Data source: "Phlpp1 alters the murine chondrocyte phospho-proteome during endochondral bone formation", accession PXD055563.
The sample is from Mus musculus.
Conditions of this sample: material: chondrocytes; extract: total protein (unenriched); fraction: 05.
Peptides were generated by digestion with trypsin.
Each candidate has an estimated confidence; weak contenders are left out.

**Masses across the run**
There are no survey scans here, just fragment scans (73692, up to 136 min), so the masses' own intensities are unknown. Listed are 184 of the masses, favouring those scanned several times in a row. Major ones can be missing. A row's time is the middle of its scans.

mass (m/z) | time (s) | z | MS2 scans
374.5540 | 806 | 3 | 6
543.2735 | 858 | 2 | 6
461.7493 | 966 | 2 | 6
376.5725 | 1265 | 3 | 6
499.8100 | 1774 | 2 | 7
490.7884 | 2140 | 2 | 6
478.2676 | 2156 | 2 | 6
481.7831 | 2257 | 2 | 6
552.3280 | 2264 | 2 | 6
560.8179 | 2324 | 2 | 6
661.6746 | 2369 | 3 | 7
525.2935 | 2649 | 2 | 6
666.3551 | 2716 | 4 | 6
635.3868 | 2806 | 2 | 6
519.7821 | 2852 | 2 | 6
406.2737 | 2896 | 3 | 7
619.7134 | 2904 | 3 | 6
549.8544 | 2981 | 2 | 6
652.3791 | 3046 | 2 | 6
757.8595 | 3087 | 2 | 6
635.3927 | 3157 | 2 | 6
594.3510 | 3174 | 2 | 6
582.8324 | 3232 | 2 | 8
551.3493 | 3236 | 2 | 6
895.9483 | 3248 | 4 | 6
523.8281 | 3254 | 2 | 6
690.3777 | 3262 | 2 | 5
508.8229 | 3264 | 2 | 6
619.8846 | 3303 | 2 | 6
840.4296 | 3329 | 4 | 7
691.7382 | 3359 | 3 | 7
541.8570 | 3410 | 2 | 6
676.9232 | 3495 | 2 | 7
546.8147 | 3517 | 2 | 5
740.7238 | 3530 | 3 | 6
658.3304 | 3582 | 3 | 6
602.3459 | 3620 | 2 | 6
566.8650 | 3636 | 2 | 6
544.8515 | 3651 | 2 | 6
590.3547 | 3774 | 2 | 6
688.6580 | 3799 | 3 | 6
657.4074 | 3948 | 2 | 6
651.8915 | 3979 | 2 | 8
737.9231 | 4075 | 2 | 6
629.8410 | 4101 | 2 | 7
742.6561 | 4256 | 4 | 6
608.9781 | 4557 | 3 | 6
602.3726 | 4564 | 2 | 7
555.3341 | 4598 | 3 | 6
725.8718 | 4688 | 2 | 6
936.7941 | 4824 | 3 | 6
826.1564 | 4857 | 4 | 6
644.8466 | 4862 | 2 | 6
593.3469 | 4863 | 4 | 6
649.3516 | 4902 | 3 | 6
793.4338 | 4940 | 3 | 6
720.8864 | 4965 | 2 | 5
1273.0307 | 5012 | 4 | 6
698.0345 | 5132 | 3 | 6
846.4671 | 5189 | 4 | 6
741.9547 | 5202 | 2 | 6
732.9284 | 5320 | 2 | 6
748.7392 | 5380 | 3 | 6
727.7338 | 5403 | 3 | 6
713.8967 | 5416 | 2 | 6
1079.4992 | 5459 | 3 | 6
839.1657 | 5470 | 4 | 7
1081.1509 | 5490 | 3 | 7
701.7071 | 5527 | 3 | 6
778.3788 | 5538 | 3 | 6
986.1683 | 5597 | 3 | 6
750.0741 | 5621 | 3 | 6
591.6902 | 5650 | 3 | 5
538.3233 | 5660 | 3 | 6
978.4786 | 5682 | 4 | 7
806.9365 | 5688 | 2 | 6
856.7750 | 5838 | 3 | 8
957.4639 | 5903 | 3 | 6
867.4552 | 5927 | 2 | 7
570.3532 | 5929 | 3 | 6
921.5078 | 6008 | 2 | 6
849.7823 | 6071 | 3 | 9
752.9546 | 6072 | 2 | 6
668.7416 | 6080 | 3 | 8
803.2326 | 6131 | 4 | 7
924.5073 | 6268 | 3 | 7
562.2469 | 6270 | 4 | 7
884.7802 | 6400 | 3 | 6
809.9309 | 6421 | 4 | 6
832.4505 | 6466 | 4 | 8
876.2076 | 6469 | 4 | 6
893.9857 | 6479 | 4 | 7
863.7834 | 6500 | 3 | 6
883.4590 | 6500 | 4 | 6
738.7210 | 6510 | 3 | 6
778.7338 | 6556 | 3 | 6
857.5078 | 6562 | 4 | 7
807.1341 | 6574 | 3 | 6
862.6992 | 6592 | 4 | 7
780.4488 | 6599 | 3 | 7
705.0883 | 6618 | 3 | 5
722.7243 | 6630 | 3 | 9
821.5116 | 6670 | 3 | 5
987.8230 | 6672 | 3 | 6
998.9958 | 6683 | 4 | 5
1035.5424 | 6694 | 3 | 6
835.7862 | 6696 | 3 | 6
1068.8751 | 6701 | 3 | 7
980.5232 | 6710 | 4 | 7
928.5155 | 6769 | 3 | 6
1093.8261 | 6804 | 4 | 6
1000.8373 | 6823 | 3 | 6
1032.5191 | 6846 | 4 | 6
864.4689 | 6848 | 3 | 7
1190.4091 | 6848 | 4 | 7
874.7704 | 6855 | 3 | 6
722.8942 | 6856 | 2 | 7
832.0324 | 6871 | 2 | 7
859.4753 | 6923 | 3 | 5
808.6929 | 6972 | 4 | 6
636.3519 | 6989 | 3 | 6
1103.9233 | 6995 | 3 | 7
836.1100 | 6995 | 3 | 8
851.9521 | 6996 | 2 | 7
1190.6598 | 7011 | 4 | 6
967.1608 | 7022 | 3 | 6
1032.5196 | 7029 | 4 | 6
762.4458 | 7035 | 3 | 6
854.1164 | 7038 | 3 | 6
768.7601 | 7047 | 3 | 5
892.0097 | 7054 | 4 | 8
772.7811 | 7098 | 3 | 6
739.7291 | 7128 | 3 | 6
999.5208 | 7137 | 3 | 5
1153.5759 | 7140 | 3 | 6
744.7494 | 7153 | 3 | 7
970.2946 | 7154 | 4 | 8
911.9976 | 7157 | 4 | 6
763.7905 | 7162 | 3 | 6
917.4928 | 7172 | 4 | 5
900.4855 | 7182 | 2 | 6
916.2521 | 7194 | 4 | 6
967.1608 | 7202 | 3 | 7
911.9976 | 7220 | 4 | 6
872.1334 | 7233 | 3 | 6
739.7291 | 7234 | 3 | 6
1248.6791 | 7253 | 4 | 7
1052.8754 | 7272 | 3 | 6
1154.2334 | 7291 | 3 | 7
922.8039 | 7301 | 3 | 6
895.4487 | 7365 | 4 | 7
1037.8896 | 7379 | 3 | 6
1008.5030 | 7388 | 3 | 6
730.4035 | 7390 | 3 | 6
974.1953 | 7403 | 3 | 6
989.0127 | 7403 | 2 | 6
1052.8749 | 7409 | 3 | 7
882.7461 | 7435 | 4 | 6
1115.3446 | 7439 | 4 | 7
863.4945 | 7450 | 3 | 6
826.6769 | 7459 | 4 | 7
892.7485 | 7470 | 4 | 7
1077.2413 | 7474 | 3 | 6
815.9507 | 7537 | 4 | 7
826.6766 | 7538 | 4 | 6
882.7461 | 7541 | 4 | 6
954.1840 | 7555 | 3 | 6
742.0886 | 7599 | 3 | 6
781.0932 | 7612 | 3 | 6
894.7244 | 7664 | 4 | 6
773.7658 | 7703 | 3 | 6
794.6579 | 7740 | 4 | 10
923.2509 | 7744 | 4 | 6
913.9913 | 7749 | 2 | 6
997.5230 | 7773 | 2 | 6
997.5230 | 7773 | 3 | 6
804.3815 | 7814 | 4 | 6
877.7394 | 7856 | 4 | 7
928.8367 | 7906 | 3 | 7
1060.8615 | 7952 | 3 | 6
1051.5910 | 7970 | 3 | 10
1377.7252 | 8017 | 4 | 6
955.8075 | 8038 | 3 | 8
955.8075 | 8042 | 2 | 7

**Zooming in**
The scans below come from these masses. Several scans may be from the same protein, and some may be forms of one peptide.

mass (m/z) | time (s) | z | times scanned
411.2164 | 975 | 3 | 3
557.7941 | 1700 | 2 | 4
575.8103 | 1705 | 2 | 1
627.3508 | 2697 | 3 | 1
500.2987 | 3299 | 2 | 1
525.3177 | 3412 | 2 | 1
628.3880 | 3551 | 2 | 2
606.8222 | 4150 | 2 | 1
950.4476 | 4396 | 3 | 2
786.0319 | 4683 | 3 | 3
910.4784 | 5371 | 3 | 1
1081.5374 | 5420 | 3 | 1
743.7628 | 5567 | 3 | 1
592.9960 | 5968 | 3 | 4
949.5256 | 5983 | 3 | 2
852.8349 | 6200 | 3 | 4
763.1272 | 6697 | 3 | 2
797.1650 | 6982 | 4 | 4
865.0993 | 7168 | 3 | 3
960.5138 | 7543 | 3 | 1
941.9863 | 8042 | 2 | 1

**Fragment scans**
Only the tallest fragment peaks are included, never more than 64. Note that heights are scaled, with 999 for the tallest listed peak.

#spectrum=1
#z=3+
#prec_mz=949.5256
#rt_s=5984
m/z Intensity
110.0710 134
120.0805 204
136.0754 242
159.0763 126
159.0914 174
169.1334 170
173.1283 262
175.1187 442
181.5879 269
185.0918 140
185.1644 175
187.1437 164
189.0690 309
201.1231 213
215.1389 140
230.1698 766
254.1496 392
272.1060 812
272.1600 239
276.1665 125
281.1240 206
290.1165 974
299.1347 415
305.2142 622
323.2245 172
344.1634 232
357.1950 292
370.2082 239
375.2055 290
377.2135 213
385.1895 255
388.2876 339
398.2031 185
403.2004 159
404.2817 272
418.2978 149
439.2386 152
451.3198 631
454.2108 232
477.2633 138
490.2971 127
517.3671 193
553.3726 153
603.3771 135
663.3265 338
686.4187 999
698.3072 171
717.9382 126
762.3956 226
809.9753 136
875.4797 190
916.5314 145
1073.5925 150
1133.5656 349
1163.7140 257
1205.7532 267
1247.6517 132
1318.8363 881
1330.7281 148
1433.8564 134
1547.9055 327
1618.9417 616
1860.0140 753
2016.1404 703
Hits:
1. MGTLVSLEPSNVANDISK[+304.2071]PVLTTR (confident)
Source protein: Proteasome assembly chaperone 3 (Psmg3, Q9CZH3)
Peak annotations: int GT (159.0763) | int SL-CO (173.1283) | y1 (175.1187) | int PS (185.0918) | int TL-CO (187.1437) | b2 (189.0690) | int SL (201.1231) | int TL (215.1389) | int GTL-H2O (254.1496) | b3-H2O (272.1060) | int GTL (272.1600) | y2 (276.1665) | int PSN-H2O (281.1240) | b3 (290.1165) | int PSN (299.1347) | tag ion (305.2142) | a4 (375.2055) | y3 (377.2135) | b4-H2O (385.1895) | int PSNV (398.2031) | b4 (403.2004) | y4 (490.2971) | y8^2 (603.3771) | y6 (686.4187) | y12^2 (809.9753) | y14^2 (916.5314) | y8 (1205.7532) | y9 (1318.8363) | y10 (1433.8564) | y11 (1547.9055) | y12 (1618.9417) | y16 (2016.1404)

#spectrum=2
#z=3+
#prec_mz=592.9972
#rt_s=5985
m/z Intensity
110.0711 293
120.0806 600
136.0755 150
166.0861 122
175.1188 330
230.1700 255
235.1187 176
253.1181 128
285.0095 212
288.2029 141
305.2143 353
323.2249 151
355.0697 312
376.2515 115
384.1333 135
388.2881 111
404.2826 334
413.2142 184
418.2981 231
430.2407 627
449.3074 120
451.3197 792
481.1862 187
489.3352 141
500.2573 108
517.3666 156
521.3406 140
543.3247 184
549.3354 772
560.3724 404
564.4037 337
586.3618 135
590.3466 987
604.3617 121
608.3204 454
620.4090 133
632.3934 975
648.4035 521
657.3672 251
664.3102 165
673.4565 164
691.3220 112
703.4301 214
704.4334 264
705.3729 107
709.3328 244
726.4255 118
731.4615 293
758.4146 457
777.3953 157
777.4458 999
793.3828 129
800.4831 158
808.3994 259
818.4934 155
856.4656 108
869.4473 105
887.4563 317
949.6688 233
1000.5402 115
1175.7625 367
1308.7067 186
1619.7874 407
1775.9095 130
Hits:
1. [+304.2071]-PFVELETNLPASR (confident)
Source protein: D-dopachrome decarboxylase (Ddt, O35215)
Peak annotations: F immonium (120.0806) | y1 (175.1188) | tag ion (305.2143) | y4-NH3 (413.2142) | y4 (430.2407) | a2 (521.3406) | y5 (543.3247) | b2 (549.3354) | a3 (620.4090) | b3 (648.4035) | y6 (657.3672) | y7 (758.4146) | b4 (777.4458) | y8-H2O (869.4473) | y8 (887.4563) | y9 (1000.5402)

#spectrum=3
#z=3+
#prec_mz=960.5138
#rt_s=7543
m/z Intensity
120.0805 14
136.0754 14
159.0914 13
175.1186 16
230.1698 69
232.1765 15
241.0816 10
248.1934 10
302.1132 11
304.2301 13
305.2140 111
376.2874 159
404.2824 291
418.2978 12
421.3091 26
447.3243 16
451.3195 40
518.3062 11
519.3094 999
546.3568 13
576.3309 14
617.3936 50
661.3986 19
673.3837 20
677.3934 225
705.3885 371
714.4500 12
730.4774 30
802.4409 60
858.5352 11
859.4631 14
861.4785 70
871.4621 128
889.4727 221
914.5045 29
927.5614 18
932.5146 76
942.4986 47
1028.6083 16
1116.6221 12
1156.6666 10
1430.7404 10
Hits:
1. [+304.2071]-IGAAIQEELGYNC[+57.0215]QTGGVIAEILR (probable)
Source protein: Nucleolar protein 56 (Nop56, Q9D6Z1)
Peak annotations: Y immonium (136.0754) | y1 (175.1186) | tag ion (305.2140) | b1 (418.2978) | a2 (447.3243) | b3 (546.3568) | b4 (617.3936) | y6 (714.4500) | b5 (730.4774) | b6 (858.5352) | y9 (927.5614) | y10 (1028.6083) | b8 (1116.6221) | y11 (1156.6666) | y13 (1430.7404)

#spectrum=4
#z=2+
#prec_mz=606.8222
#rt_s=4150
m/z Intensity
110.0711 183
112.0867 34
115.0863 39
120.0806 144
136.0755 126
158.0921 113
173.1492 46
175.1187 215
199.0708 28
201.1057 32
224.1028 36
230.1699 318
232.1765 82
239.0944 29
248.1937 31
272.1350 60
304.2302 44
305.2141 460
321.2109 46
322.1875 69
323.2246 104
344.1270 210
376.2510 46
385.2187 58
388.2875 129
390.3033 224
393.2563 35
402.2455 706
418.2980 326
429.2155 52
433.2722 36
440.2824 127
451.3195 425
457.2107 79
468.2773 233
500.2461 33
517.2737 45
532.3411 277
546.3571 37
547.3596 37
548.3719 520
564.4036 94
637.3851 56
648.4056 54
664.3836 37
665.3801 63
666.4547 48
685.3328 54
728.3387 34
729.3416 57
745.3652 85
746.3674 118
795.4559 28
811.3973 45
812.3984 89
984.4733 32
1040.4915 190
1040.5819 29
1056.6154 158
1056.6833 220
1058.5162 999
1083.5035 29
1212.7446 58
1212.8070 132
Hits:
1. [+304.2071]-YPMDLGGR (confident)
Source protein: Derlin-1 (Derl1, Q99J56)
Peak annotations: R-NH3 immonium (112.0867) | Y immonium (136.0755) | y1-NH3 (158.0921) | y1 (175.1187) | y3-NH3 (272.1350) | tag ion (305.2141) | int PMD (344.1270) | y4-NH3 (385.2187) | y4 (402.2455) | a1 (440.2824) | int PMDL (457.2107) | b1 (468.2773) | y5-NH3 (500.2461) | y5 (517.2737) | y7-NH3 (728.3387) | y7 (745.3652) | b4 (811.3973)

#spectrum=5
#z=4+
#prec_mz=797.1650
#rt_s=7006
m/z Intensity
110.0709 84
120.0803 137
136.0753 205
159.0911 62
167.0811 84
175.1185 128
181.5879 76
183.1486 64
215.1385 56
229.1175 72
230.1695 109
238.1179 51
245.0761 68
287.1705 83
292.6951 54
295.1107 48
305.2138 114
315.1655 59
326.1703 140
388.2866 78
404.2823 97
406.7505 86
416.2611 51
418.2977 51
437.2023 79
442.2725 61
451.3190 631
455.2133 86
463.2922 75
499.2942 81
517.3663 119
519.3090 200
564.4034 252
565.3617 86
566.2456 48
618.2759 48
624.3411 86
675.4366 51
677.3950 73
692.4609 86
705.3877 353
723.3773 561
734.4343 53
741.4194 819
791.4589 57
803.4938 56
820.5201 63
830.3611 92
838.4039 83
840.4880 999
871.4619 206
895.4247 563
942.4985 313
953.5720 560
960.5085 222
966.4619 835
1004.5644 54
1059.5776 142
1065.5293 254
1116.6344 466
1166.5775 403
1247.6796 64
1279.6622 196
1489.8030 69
Hits: not identified

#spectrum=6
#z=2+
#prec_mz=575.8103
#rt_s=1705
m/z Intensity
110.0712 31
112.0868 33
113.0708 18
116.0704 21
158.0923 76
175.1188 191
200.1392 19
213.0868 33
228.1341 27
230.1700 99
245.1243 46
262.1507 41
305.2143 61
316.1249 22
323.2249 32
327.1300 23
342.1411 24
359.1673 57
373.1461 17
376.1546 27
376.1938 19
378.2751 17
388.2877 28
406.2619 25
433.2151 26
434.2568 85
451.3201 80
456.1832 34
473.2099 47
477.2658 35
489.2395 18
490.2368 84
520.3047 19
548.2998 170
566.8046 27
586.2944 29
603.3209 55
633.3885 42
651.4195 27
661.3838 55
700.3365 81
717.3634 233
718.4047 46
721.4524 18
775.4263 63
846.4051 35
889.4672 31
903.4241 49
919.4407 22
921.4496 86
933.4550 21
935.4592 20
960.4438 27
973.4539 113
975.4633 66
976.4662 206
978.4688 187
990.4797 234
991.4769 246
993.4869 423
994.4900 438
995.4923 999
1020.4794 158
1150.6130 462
Hits:
1. [+304.2071]-ENLGGNSR (confident)
Source protein: Kinesin-like protein KIF1A (Kif1a, P33173) (or a close relative)
Peak annotations: R-NH3 immonium (112.0868) | y1-NH3 (158.0923) | y1 (175.1188) | int LGG (228.1341) | y2-NH3 (245.1243) | y2 (262.1507) | tag ion (305.2143) | int GGNS (316.1249) | y3-NH3 (359.1673) | y3 (376.1938) | a1 (406.2619) | y4 (433.2151) | b1 (434.2568) | y5-NH3 (473.2099) | y5 (490.2368) | a2 (520.3047) | b2 (548.2998) | prec-H2O^2 (566.8046) | y6-NH3 (586.2944) | y6 (603.3209) | a3 (633.3885) | b3 (661.3838) | y7-NH3 (700.3365) | y7 (717.3634) | b4 (718.4047) | b5 (775.4263) | b6 (889.4672) | prec (1150.6130)

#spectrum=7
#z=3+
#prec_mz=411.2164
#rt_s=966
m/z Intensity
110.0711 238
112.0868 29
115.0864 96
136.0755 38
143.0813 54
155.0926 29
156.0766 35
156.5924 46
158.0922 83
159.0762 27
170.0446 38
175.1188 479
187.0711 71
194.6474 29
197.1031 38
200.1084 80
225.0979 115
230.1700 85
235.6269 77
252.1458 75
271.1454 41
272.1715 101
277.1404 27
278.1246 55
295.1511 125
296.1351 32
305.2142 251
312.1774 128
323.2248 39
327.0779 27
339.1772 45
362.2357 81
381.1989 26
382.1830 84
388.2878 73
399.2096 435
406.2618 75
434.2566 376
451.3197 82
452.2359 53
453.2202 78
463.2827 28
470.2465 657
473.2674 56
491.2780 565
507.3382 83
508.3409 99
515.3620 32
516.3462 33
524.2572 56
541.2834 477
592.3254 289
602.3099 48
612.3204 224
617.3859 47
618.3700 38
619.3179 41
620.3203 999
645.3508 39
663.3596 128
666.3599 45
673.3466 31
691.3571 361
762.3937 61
Hits:
1. [+304.2071]-EGEAAASHR (confident)
Source protein: Endoplasmic reticulum metallopeptidase 1 (Ermp1, Q3UVK0)
Peak annotations: H immonium (110.0711) | R-NH3 immonium (112.0868) | int AA-CO (115.0864) | int AA (143.0813) | y2^2 (156.5924) | y1-NH3 (158.0922) | int AS (159.0762) | y1 (175.1188) | int GE (187.0711) | int SH-CO (197.1031) | y3^2 (200.1084) | int SH (225.0979) | y4^2 (235.6269) | y5^2 (271.1454) | int ASH-H2O (278.1246) | y2-NH3 (295.1511) | int ASH (296.1351) | tag ion (305.2142) | y2 (312.1774) | y3-H2O (381.1989) | y3-NH3 (382.1830) | y3 (399.2096) | a1 (406.2618) | b1 (434.2566) | y4-H2O (452.2359) | y4-NH3 (453.2202) | a2 (463.2827) | y4 (470.2465) | b2-H2O (473.2674) | b2 (491.2780) | y5-NH3 (524.2572) | y5 (541.2834) | a3 (592.3254) | b3-H2O (602.3099) | y6 (612.3204) | b3 (620.3203) | a4 (663.3596) | b4-H2O (673.3466) | b4 (691.3571) | b5 (762.3937)

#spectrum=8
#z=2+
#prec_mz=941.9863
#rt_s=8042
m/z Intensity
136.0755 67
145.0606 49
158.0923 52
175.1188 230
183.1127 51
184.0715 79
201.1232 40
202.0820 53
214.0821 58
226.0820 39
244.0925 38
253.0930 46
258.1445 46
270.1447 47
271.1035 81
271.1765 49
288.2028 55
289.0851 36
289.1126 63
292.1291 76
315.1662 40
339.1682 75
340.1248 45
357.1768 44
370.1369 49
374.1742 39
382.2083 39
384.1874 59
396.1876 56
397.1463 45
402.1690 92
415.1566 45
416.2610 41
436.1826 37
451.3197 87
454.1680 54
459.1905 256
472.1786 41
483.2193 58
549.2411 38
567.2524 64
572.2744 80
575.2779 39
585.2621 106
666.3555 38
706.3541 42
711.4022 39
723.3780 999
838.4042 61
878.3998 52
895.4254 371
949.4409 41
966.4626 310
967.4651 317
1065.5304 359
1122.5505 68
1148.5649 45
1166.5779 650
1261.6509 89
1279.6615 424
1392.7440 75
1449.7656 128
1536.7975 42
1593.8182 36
Hits:
1. [+42.0106]-MDLGLLMLQDMEK[+304.2071] (probable)
Source protein: N-acylglucosamine 2-epimerase (Renbp, A0A8Z1SL50)
Peak annotations: b2 (289.0851) | a3 (374.1742) | b3 (402.1690) | y1 (451.3197) | b4 (459.1905) | b5 (572.2744) | y3 (711.4022)

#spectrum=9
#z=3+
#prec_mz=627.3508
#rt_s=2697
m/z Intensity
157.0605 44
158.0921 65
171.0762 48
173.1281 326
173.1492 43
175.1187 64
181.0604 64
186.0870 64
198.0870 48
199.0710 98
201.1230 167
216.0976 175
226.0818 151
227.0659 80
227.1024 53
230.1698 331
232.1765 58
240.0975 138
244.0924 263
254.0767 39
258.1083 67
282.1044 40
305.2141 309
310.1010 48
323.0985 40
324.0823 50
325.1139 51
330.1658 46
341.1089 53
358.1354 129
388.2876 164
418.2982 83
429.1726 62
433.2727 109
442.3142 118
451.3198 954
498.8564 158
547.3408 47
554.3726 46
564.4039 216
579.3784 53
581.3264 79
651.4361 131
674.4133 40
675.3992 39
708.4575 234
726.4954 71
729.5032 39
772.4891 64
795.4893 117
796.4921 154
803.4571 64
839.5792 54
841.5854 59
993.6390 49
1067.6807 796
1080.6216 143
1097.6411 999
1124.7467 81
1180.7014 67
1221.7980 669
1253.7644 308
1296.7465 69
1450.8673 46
Hits:
1. NENANDPELK[+304.2071]K[+304.2071] (confident)
Source protein: DnaJ homolog subfamily C member 10 (Dnajc10, Q9DC23)
Peak annotations: a2 (216.0976) | b2-H2O (226.0818) | b2-NH3 (227.0659) | b2 (244.0924) | tag ion (305.2141) | b3-NH3 (341.1089) | b3 (358.1354) | b4 (429.1726) | y2^2 (442.3142) | y1 (451.3198) | y3^2 (498.8564) | y4-H2O^2 (554.3726) | int PELK[+304.2071] (772.4891)

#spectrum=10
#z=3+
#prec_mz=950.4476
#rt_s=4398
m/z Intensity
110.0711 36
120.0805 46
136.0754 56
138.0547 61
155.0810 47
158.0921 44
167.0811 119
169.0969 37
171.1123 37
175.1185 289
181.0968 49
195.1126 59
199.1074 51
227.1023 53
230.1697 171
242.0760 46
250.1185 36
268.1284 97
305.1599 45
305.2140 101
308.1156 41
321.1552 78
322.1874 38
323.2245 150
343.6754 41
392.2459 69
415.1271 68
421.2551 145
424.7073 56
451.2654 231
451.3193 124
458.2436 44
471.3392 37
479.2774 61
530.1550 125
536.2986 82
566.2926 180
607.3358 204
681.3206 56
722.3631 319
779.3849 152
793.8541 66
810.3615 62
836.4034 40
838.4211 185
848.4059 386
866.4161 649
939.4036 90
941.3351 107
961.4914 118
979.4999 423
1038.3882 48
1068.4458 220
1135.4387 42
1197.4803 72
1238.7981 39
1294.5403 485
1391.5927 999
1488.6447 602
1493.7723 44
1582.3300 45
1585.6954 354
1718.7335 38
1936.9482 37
Hits:
1. [+304.2071]-SSGADGSLPSTPPPPEEEEDDLYR (confident)
Source protein: Induced myeloid leukemia cell differentiation protein Mcl-1 homolog (Mcl1, P97287)
Peak annotations: Y immonium (136.0754) | y1-NH3 (158.0921) | int TP-CO (171.1123) | y1 (175.1185) | int TP-H2O (181.0968) | int PP (195.1126) | int TP (199.1074) | int PE (227.1023) | tag ion (305.2140) | y2-NH3 (321.1552) | b1 (392.2459) | y3 (451.2654) | b2 (479.2774) | b3 (536.2986) | y4 (566.2926) | b4 (607.3358) | y5 (681.3206) | b5 (722.3631) | b6 (779.3849) | y6 (810.3615) | a7 (838.4211) | b7-H2O (848.4059) | b7 (866.4161) | y7 (939.4036) | b8-H2O (961.4914) | b8 (979.4999) | y8 (1068.4458) | y9 (1197.4803) | y10 (1294.5403) | y11 (1391.5927) | y12 (1488.6447) | y13 (1585.6954)

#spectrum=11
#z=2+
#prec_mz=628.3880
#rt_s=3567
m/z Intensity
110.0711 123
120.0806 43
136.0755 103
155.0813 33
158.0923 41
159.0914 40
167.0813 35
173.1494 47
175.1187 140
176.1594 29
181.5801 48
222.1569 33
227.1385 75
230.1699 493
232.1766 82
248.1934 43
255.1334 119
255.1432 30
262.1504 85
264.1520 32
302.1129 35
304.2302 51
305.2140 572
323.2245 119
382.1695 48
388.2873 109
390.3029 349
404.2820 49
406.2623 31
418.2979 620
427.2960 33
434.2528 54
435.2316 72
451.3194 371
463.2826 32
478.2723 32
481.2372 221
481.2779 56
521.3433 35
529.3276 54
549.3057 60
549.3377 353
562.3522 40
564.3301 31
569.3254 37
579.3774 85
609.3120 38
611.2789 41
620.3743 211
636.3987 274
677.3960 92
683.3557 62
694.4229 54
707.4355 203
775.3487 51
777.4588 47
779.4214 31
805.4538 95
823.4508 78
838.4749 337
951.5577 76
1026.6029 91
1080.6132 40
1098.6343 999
Hits:
1. [+304.2071]-FPAGGAK[+304.2071] (probable)
Source protein: Uncharacterized protein (4632427I20Rik, Q3V1I2)
Peak annotations: F immonium (120.0806) | tag ion (305.2140) | y1 (451.3194) | a2 (521.3433) | b2 (549.3377) | y3-NH3 (562.3522) | y3 (579.3774) | b3 (620.3743) | y4 (636.3987) | b4 (677.3960) | y5 (707.4355) | a6 (777.4588) | b6 (805.4538)

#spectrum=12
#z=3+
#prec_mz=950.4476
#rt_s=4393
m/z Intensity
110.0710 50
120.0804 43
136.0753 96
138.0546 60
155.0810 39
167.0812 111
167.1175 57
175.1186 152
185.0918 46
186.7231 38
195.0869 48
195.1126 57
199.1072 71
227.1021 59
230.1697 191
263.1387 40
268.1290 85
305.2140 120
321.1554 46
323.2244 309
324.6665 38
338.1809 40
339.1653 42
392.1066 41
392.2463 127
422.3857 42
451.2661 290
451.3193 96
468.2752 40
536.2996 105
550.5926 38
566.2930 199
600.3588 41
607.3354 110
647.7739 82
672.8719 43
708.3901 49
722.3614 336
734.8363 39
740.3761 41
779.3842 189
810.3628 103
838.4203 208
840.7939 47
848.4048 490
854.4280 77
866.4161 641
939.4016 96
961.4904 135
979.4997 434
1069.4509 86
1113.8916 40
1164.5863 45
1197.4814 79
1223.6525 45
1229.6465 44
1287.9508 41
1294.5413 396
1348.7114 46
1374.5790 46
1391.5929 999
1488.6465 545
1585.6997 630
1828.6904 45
Same precursor as scan 10 and at about the same time. The peaks in common include that scan's y4, y6, y7, y9, y10, y11, y12 and y13.
Hits:
1. [+304.2071]-SSGADGSLPSTPPPPEEEEDDLYR (confident)
Source protein: Induced myeloid leukemia cell differentiation protein Mcl-1 homolog (Mcl1, P97287)
Peak annotations: Y immonium (136.0753) | int PS-H2O (167.0812) | int PP-CO (167.1175) | y1 (175.1186) | int PS (185.0918) | int PP (195.1126) | int TP (199.1072) | int PE (227.1021) | tag ion (305.2140) | y2-NH3 (321.1554) | y2 (338.1809) | b1 (392.2463) | y3 (451.2661) | b3 (536.2996) | y4 (566.2930) | b4 (607.3354) | y10^2 (647.7739) | b5 (722.3614) | b6 (779.3842) | y6 (810.3628) | a7 (838.4203) | b7-H2O (848.4048) | b7 (866.4161) | y7 (939.4016) | b8-H2O (961.4904) | b8 (979.4997) | y9 (1197.4814) | y10 (1294.5413) | y11-NH3 (1374.5790) | y11 (1391.5929) | y12 (1488.6465) | y13 (1585.6997)

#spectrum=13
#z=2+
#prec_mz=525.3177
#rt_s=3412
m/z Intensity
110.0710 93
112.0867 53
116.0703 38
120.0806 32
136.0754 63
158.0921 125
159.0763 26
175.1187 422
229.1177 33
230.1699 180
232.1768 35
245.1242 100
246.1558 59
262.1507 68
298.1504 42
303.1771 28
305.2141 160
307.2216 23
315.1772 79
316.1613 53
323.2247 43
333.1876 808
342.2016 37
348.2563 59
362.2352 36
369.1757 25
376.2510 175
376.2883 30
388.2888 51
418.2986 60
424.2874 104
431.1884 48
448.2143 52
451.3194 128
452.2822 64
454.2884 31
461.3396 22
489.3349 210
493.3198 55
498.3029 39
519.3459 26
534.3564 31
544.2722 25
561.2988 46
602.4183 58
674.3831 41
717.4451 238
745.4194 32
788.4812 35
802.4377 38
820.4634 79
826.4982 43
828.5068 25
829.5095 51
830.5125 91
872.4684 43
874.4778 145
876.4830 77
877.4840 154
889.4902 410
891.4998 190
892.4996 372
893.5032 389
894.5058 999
Hits:
1. [+304.2071]-AILDASR (confident)
Source protein: Nucleolar protein 56 (Nop56, Q9D6Z1)
Peak annotations: R-NH3 immonium (112.0867) | y1-NH3 (158.0921) | y1 (175.1187) | y2-NH3 (245.1242) | y2 (262.1507) | tag ion (305.2141) | y3-H2O (315.1772) | y3-NH3 (316.1613) | y3 (333.1876) | int ILD (342.2016) | a1 (348.2563) | b1 (376.2510) | y4-NH3 (431.1884) | y4 (448.2143) | a2 (461.3396) | b2 (489.3349) | y5-NH3 (544.2722) | y5 (561.2988) | b3 (602.4183) | y6 (674.3831) | b4 (717.4451) | b5 (788.4812)

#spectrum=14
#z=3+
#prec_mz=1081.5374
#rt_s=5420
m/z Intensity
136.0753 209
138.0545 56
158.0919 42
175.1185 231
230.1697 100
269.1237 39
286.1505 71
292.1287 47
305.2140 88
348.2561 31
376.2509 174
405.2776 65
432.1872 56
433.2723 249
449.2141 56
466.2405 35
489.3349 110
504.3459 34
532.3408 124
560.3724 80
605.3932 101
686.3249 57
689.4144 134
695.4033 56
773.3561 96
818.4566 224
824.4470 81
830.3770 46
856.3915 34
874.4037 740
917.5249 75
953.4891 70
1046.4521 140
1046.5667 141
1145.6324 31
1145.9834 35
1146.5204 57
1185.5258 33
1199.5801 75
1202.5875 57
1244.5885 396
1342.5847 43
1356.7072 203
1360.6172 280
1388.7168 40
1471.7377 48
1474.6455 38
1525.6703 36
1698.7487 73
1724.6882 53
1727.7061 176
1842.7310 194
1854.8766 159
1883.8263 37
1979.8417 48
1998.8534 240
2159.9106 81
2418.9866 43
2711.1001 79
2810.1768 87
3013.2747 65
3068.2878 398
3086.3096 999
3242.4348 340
Hits:
1. [+304.2071]-ALAEEVEVQDGPNDDGEMFMRPGK[+304.2071] (confident)
Source protein: Cytochrome c1, heme protein, mitochondrial (Cyc1, Q9D0M3)
Peak annotations: tag ion (305.2140) | a1 (348.2561) | b1 (376.2509) | b2 (489.3349) | b3 (560.3724) | y3 (605.3932) | b4 (689.4144) | b5 (818.4566) | b6 (917.5249) | b7 (1046.5667) | b8 (1145.6324) | y9 (1356.7072) | b10 (1388.7168) | y10 (1471.7377) | y14 (1854.8766)

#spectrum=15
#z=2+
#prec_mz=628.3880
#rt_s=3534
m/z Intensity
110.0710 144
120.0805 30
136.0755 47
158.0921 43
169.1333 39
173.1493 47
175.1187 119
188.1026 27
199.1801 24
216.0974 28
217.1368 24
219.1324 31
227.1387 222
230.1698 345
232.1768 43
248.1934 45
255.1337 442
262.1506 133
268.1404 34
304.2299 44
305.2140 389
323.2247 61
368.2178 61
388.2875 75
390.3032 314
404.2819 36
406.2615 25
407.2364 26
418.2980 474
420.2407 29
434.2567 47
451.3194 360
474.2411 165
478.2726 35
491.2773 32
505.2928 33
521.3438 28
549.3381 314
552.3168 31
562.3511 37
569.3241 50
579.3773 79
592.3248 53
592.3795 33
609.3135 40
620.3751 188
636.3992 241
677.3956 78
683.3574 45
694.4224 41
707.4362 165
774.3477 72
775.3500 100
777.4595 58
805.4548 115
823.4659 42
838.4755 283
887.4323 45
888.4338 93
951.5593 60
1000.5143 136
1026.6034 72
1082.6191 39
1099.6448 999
Same precursor as scan 11. The peaks in common include that scan's b2, b3, b4, b6, y1, y3, y4 and y5.
Hits:
1. [+304.2071]-FPAGGAK[+304.2071] (probable)
Source protein: Uncharacterized protein (4632427I20Rik, Q3V1I2)
Peak annotations: F immonium (120.0805) | tag ion (305.2140) | y1 (451.3194) | a2 (521.3438) | b2 (549.3381) | y3-NH3 (562.3511) | y3 (579.3773) | a3 (592.3795) | b3 (620.3751) | y4 (636.3992) | b4 (677.3956) | y5 (707.4362) | a6 (777.4595) | b6 (805.4548)

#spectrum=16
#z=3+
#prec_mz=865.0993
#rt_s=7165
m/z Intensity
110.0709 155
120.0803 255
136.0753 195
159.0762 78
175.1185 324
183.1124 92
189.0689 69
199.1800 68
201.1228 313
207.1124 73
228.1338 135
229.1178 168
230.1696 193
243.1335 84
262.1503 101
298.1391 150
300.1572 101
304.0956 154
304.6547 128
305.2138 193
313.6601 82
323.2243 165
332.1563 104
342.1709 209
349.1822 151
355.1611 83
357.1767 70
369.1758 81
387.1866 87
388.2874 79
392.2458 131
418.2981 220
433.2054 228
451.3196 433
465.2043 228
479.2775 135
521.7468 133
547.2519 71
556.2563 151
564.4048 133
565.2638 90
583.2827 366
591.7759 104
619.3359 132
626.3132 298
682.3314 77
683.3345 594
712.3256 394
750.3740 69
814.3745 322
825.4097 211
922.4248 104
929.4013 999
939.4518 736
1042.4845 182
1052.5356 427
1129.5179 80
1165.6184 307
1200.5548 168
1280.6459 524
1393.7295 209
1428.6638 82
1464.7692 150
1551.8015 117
Hits:
1. [+304.2071]-SSM[+15.9949]GMDISAIDLINIESFSSR (confident)
Source protein: Nucleolar protein 56 (Nop56, Q9D6Z1)
Peak annotations: F immonium (120.0803) | int SA (159.0762) | y1 (175.1185) | int IS-H2O (183.1124) | int GM (189.0689) | int IS (201.1228) | int IN (228.1338) | int DI (229.1178) | int IE (243.1335) | y2 (262.1503) | int AID (300.1572) | int GMD (304.0956) | tag ion (305.2138) | y3-NH3 (332.1563) | y3 (349.1822) | int NIE (357.1767) | int DISA (387.1866) | b1 (392.2458) | b2 (479.2775) | y5 (583.2827) | b4-CH4SO (619.3359) | b3 (626.3132) | b4 (683.3345) | y6 (712.3256) | b5-CH4SO (750.3740) | b5 (814.3745) | y7 (825.4097) | y8-NH3 (922.4248) | b6 (929.4013) | y8 (939.4518) | b7 (1042.4845) | y9 (1052.5356) | b8 (1129.5179) | y10 (1165.6184) | b9 (1200.5548) | y11 (1280.6459) | y12 (1393.7295) | b11 (1428.6638) | y13 (1464.7692) | y14 (1551.8015)

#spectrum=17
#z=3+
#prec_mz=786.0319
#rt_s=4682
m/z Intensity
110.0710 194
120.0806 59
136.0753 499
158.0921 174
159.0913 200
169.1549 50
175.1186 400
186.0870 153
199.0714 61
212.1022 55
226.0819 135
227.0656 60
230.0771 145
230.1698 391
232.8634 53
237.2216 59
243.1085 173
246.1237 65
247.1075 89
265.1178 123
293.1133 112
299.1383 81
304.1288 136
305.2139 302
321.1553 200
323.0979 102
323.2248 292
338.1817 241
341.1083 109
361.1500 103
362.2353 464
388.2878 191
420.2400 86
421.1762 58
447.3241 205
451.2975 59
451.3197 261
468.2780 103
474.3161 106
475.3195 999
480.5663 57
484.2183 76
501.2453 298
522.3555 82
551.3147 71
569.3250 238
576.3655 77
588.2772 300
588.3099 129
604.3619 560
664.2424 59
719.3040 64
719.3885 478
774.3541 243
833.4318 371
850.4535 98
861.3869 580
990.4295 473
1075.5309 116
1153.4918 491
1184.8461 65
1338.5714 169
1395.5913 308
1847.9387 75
Hits:
1. [+304.2071]-GLEDNQGGQYESWSYYR (confident)
Source protein: DnaJ homolog subfamily C member 10 (Dnajc10, Q9DC23)
Peak annotations: Y immonium (136.0753) | y1-NH3 (158.0921) | W immonium (159.0913) | y1 (175.1186) | int QG (186.0870) | int DN (230.0771) | int NQ (243.1085) | int YE-CO (265.1178) | int YE (293.1133) | tag ion (305.2139) | y2-NH3 (321.1553) | y2 (338.1817) | int SWS (361.1500) | b1 (362.2353) | a2 (447.3241) | b2 (475.3195) | y3-NH3 (484.2183) | y3 (501.2453) | a3 (576.3655) | y4 (588.2772) | b3 (604.3619) | b4 (719.3885) | y5 (774.3541) | b5 (833.4318) | y6 (861.3869) | y7 (990.4295) | b8 (1075.5309) | y8 (1153.4918) | y10 (1338.5714) | y11 (1395.5913)

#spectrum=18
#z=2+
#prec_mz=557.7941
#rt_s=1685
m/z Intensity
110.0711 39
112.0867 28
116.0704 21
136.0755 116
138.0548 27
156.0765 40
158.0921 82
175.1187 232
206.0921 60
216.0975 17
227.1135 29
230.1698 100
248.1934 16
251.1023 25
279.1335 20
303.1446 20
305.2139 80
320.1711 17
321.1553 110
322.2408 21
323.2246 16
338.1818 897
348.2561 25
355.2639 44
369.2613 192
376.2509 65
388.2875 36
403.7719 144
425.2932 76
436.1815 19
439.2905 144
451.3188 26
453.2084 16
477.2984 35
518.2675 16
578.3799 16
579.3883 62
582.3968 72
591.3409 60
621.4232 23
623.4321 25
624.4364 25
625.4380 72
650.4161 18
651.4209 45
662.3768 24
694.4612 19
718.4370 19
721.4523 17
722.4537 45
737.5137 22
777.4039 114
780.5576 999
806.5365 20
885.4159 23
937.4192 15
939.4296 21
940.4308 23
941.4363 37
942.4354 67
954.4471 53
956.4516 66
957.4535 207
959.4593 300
Hits:
1. [+304.2071]-ATNADYR (confident)
Source protein: Endonuclease G, mitochondrial (Endog, O08600)
Peak annotations: R-NH3 immonium (112.0867) | Y immonium (136.0755) | y1-NH3 (158.0921) | y1 (175.1187) | tag ion (305.2139) | y2-H2O (320.1711) | y2-NH3 (321.1553) | y2 (338.1818) | a1 (348.2561) | b1 (376.2509) | y3-NH3 (436.1815) | y3 (453.2084) | b2 (477.2984) | b3 (591.3409) | b4 (662.3768) | b5 (777.4039)

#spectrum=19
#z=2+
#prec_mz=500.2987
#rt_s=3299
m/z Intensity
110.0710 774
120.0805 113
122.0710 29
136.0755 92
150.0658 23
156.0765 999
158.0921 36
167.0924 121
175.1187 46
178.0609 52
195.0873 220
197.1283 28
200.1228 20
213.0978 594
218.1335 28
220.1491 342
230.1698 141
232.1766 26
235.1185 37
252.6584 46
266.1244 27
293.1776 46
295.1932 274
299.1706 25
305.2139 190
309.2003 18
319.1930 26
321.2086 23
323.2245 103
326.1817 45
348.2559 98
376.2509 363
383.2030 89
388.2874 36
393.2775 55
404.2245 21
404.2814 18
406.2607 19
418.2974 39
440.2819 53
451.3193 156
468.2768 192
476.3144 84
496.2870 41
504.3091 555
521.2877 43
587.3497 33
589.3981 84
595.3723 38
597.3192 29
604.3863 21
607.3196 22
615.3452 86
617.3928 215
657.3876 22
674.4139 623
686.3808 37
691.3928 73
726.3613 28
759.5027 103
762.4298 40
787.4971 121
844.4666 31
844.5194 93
Hits:
1. [+304.2071]-AQLGLGH (confident)
Source protein: Nucleolar protein 56 (Nop56, Q9D6Z1)
Peak annotations: H immonium (110.0710) | y1 (156.0765) | y2-H2O (195.0873) | y2 (213.0978) | int QLG (299.1706) | tag ion (305.2139) | y3 (326.1817) | a1 (348.2559) | b1 (376.2509) | y4 (383.2030) | a2 (476.3144) | y5 (496.2870) | b2 (504.3091) | a3 (589.3981) | y6-NH3 (607.3196) | b3 (617.3928) | b4-NH3 (657.3876) | b4 (674.4139) | a5 (759.5027) | b5 (787.4971) | b6 (844.5194)

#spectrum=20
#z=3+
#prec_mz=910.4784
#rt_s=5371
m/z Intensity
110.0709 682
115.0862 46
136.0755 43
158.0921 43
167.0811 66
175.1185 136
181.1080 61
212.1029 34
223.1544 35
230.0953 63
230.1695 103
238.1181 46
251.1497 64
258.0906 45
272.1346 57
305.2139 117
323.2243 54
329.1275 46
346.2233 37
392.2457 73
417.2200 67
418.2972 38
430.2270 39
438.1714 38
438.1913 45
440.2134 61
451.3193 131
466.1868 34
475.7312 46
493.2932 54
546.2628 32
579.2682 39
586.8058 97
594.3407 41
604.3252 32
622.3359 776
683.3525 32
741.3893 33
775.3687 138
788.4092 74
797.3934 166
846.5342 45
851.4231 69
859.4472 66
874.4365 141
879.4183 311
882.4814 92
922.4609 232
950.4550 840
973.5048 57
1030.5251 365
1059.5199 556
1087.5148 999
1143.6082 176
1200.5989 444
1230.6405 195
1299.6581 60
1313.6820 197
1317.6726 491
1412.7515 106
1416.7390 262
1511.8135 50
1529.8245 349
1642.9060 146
Hits:
1. [+304.2071]-STEPC[+57.0215]AHLLVSSIGVVGTAEQNR (confident)
Source protein: D-dopachrome decarboxylase (Ddt, O35215)
Peak annotations: H immonium (110.0709) | y1-NH3 (158.0921) | y1 (175.1185) | int HL-CO (223.1544) | int PC[+57.0215]-CO (230.0953) | int HL (251.1497) | int PC[+57.0215] (258.0906) | y2-NH3 (272.1346) | tag ion (305.2139) | int PC[+57.0215]A (329.1275) | b1 (392.2457) | y3 (417.2200) | int PC[+57.0215]AH (466.1868) | b2 (493.2932) | y4 (546.2628) | int PC[+57.0215]AHL (579.2682) | a3 (594.3407) | b3-H2O (604.3252) | b3 (622.3359) | b11-H2O^2 (741.3893) | y7 (775.3687) | a5 (851.4231) | y8 (874.4365) | b5 (879.4183) | a6 (922.4609) | b6 (950.4550) | y9 (973.5048) | y10 (1030.5251) | a7 (1059.5199) | b7 (1087.5148) | y11 (1143.6082) | b8 (1200.5989) | y12 (1230.6405) | y13-H2O (1299.6581) | b9 (1313.6820) | y13 (1317.6726) | b10 (1412.7515) | y14 (1416.7390) | y15-H2O (1511.8135) | y15 (1529.8245) | y16 (1642.9060)

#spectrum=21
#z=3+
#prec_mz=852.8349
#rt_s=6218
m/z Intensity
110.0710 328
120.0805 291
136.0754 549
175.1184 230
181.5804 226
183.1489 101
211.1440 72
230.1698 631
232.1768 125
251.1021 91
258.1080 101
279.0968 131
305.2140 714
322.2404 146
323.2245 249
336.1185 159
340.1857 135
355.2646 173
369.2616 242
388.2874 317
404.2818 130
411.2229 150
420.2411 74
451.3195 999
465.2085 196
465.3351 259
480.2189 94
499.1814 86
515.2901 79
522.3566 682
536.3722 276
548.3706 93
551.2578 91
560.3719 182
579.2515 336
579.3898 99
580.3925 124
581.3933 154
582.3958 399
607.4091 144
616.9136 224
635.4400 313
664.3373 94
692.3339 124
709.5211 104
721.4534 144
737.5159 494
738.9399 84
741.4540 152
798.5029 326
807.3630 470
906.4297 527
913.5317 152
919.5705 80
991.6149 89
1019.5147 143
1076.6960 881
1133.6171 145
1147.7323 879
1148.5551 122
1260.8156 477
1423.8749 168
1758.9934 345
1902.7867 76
Hits:
1. [+304.2071]-K[+304.2071]PLEALYGYDYLAK[+304.2071] (confident)
Source protein: Serine hydrolase BPHL (Bphl, Q8R164)
Peak annotations: Y immonium (136.0754) | int PL-CO (183.1489) | int PL (211.1440) | int YD-CO (251.1021) | int YD (279.0968) | tag ion (305.2140) | int GYD (336.1185) | int PLE (340.1857) | b1^2 (369.2616) | int PLEA (411.2229) | y1 (451.3195) | int YGYD (499.1814) | y2 (522.3566) | y3 (635.4400) | a1 (709.5211) | b1 (737.5159) | y4 (798.5029) | y5 (913.5317) | b4 (1076.6960) | y7 (1133.6171) | b5 (1147.7323) | b6 (1260.8156) | b7 (1423.8749) | b10 (1758.9934)

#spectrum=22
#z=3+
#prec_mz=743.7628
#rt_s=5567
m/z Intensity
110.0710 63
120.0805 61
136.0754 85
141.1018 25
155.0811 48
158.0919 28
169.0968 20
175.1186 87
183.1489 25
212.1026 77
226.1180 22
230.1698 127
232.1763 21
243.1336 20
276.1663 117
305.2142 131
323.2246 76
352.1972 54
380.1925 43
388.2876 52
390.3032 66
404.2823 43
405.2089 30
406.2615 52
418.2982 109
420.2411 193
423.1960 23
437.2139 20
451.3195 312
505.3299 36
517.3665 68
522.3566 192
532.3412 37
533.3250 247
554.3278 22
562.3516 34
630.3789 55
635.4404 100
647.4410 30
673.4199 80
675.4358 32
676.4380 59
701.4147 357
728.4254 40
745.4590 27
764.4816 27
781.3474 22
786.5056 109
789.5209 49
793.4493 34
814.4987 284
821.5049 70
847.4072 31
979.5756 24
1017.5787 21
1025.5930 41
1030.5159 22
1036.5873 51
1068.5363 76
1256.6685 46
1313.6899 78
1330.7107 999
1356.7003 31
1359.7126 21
Hits:
1. [+304.2071]-DLPALPGGPAGGTGELAK[+304.2071] (confident)
Source protein: Endonuclease G, mitochondrial (Endog, O08600)
Peak annotations: int PGG (212.1026) | int GPA (226.1180) | tag ion (305.2142) | int PGGPA (380.1925) | b1 (420.2411) | int PGGPAG (437.2139) | y1 (451.3195) | a2 (505.3299) | y2 (522.3566) | b2 (533.3250) | b3 (630.3789) | y3 (635.4404) | a4 (673.4199) | b4 (701.4147) | y4 (764.4816) | a5 (786.5056) | b5 (814.4987) | y5 (821.5049) | y7 (979.5756) | b8 (1025.5930) | y8 (1036.5873)

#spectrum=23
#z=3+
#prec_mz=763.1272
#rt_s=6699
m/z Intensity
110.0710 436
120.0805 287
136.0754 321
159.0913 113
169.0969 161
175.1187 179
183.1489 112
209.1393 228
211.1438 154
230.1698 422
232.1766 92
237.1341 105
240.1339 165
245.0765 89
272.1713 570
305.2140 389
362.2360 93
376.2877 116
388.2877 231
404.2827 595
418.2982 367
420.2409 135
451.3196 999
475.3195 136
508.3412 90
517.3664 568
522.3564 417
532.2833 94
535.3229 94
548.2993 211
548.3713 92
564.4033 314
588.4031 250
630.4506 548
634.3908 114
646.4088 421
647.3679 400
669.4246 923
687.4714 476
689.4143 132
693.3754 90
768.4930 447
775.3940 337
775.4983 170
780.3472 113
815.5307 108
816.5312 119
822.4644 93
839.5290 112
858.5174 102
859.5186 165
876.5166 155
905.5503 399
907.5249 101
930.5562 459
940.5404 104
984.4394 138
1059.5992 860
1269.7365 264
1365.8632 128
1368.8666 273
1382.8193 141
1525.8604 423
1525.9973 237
Hits:
1. [+304.2071]-VLLGQDEPLIHVFAK[+304.2071] (confident)
Source protein: Proteasome assembly chaperone 3 (Psmg3, Q9CZH3)
Peak annotations: H immonium (110.0710) | F immonium (120.0805) | int PL-CO (183.1489) | int HV-CO (209.1393) | int PL (211.1438) | int HV (237.1341) | int DE (245.0765) | tag ion (305.2140) | a1 (376.2877) | b1 (404.2827) | y1 (451.3196) | b2 (517.3664) | y2 (522.3564) | b3 (630.4506) | y3 (669.4246) | b4 (687.4714) | y4 (768.4930) | b5 (815.5307) | y5 (905.5503) | b6 (930.5562) | b7 (1059.5992) | b9 (1269.7365) | b10 (1382.8193)

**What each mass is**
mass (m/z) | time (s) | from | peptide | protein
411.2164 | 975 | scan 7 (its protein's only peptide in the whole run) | [+304.2071]-EGEAAASHR | Ermp1 (rests on one peptide)
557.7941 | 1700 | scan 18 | [+304.2071]-ATNADYR | Endog
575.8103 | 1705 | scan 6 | [+304.2071]-ENLGGNSR | Kif1a (or a close relative)
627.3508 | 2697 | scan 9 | NENANDPELK[+304.2071]K[+304.2071] | Dnajc10
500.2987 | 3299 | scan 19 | [+304.2071]-AQLGLGH | Nop56
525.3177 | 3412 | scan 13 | [+304.2071]-AILDASR | Nop56
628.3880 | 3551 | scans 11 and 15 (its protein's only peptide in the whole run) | [+304.2071]-FPAGGAK[+304.2071] | Uncharacterized protein (Q3V1I2) (rests on one peptide)
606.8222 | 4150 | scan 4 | [+304.2071]-YPMDLGGR | Derl1
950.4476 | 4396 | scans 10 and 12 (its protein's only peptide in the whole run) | [+304.2071]-SSGADGSLPSTPPPPEEEEDDLYR | Mcl1 (rests on one peptide)
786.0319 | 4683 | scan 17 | [+304.2071]-GLEDNQGGQYESWSYYR | Dnajc10
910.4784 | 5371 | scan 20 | [+304.2071]-STEPC[+57.0215]AHLLVSSIGVVGTAEQNR | Ddt
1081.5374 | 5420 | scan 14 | [+304.2071]-ALAEEVEVQDGPNDDGEMFMRPGK[+304.2071] | Cyc1
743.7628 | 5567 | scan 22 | [+304.2071]-DLPALPGGPAGGTGELAK[+304.2071] | Endog
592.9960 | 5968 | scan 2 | [+304.2071]-PFVELETNLPASR | Ddt
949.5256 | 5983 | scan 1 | MGTLVSLEPSNVANDISK[+304.2071]PVLTTR | Psmg3
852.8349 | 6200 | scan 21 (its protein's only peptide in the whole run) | [+304.2071]-K[+304.2071]PLEALYGYDYLAK[+304.2071] | Bphl (rests on one peptide)
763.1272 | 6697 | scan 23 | [+304.2071]-VLLGQDEPLIHVFAK[+304.2071] | Psmg3
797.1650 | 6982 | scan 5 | unknown | -
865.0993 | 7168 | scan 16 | [+304.2071]-SSM[+15.9949]GMDISAIDLINIESFSSR | Nop56
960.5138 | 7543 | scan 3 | [+304.2071]-IGAAIQEELGYNC[+57.0215]QTGGVIAEILR | Nop56
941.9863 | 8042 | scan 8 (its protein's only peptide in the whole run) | [+42.0106]-MDLGLLMLQDMEK[+304.2071] | Renbp (rests on one peptide)

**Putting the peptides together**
- Scans 1 and 23: 2 peptides of Proteasome assembly chaperone 3 (Psmg3, Q9CZH3). These scans cover residues 42-80 of its 122 residues.
- Scans 2 and 20: 2 peptides of D-dopachrome decarboxylase (Ddt, O35215). These scans cover residues 2-14 and 53-75 of its 118 residues.
- Scans 3, 13, 16 and 19: 4 peptides of Nucleolar protein 56 (Nop56, Q9D6Z1). These scans cover residues 100-123, 144-150 and 243-270 of its 580 residues.
- Scans 9 and 17: 2 peptides of DnaJ homolog subfamily C member 10 (Dnajc10, Q9DC23). These scans cover residues 103-119 and 376-386 of its 793 residues.
- Scans 18 and 22: 2 peptides of Endonuclease G, mitochondrial (Endog, O08600). These scans cover residues 46-63 and 124-130 of its 294 residues.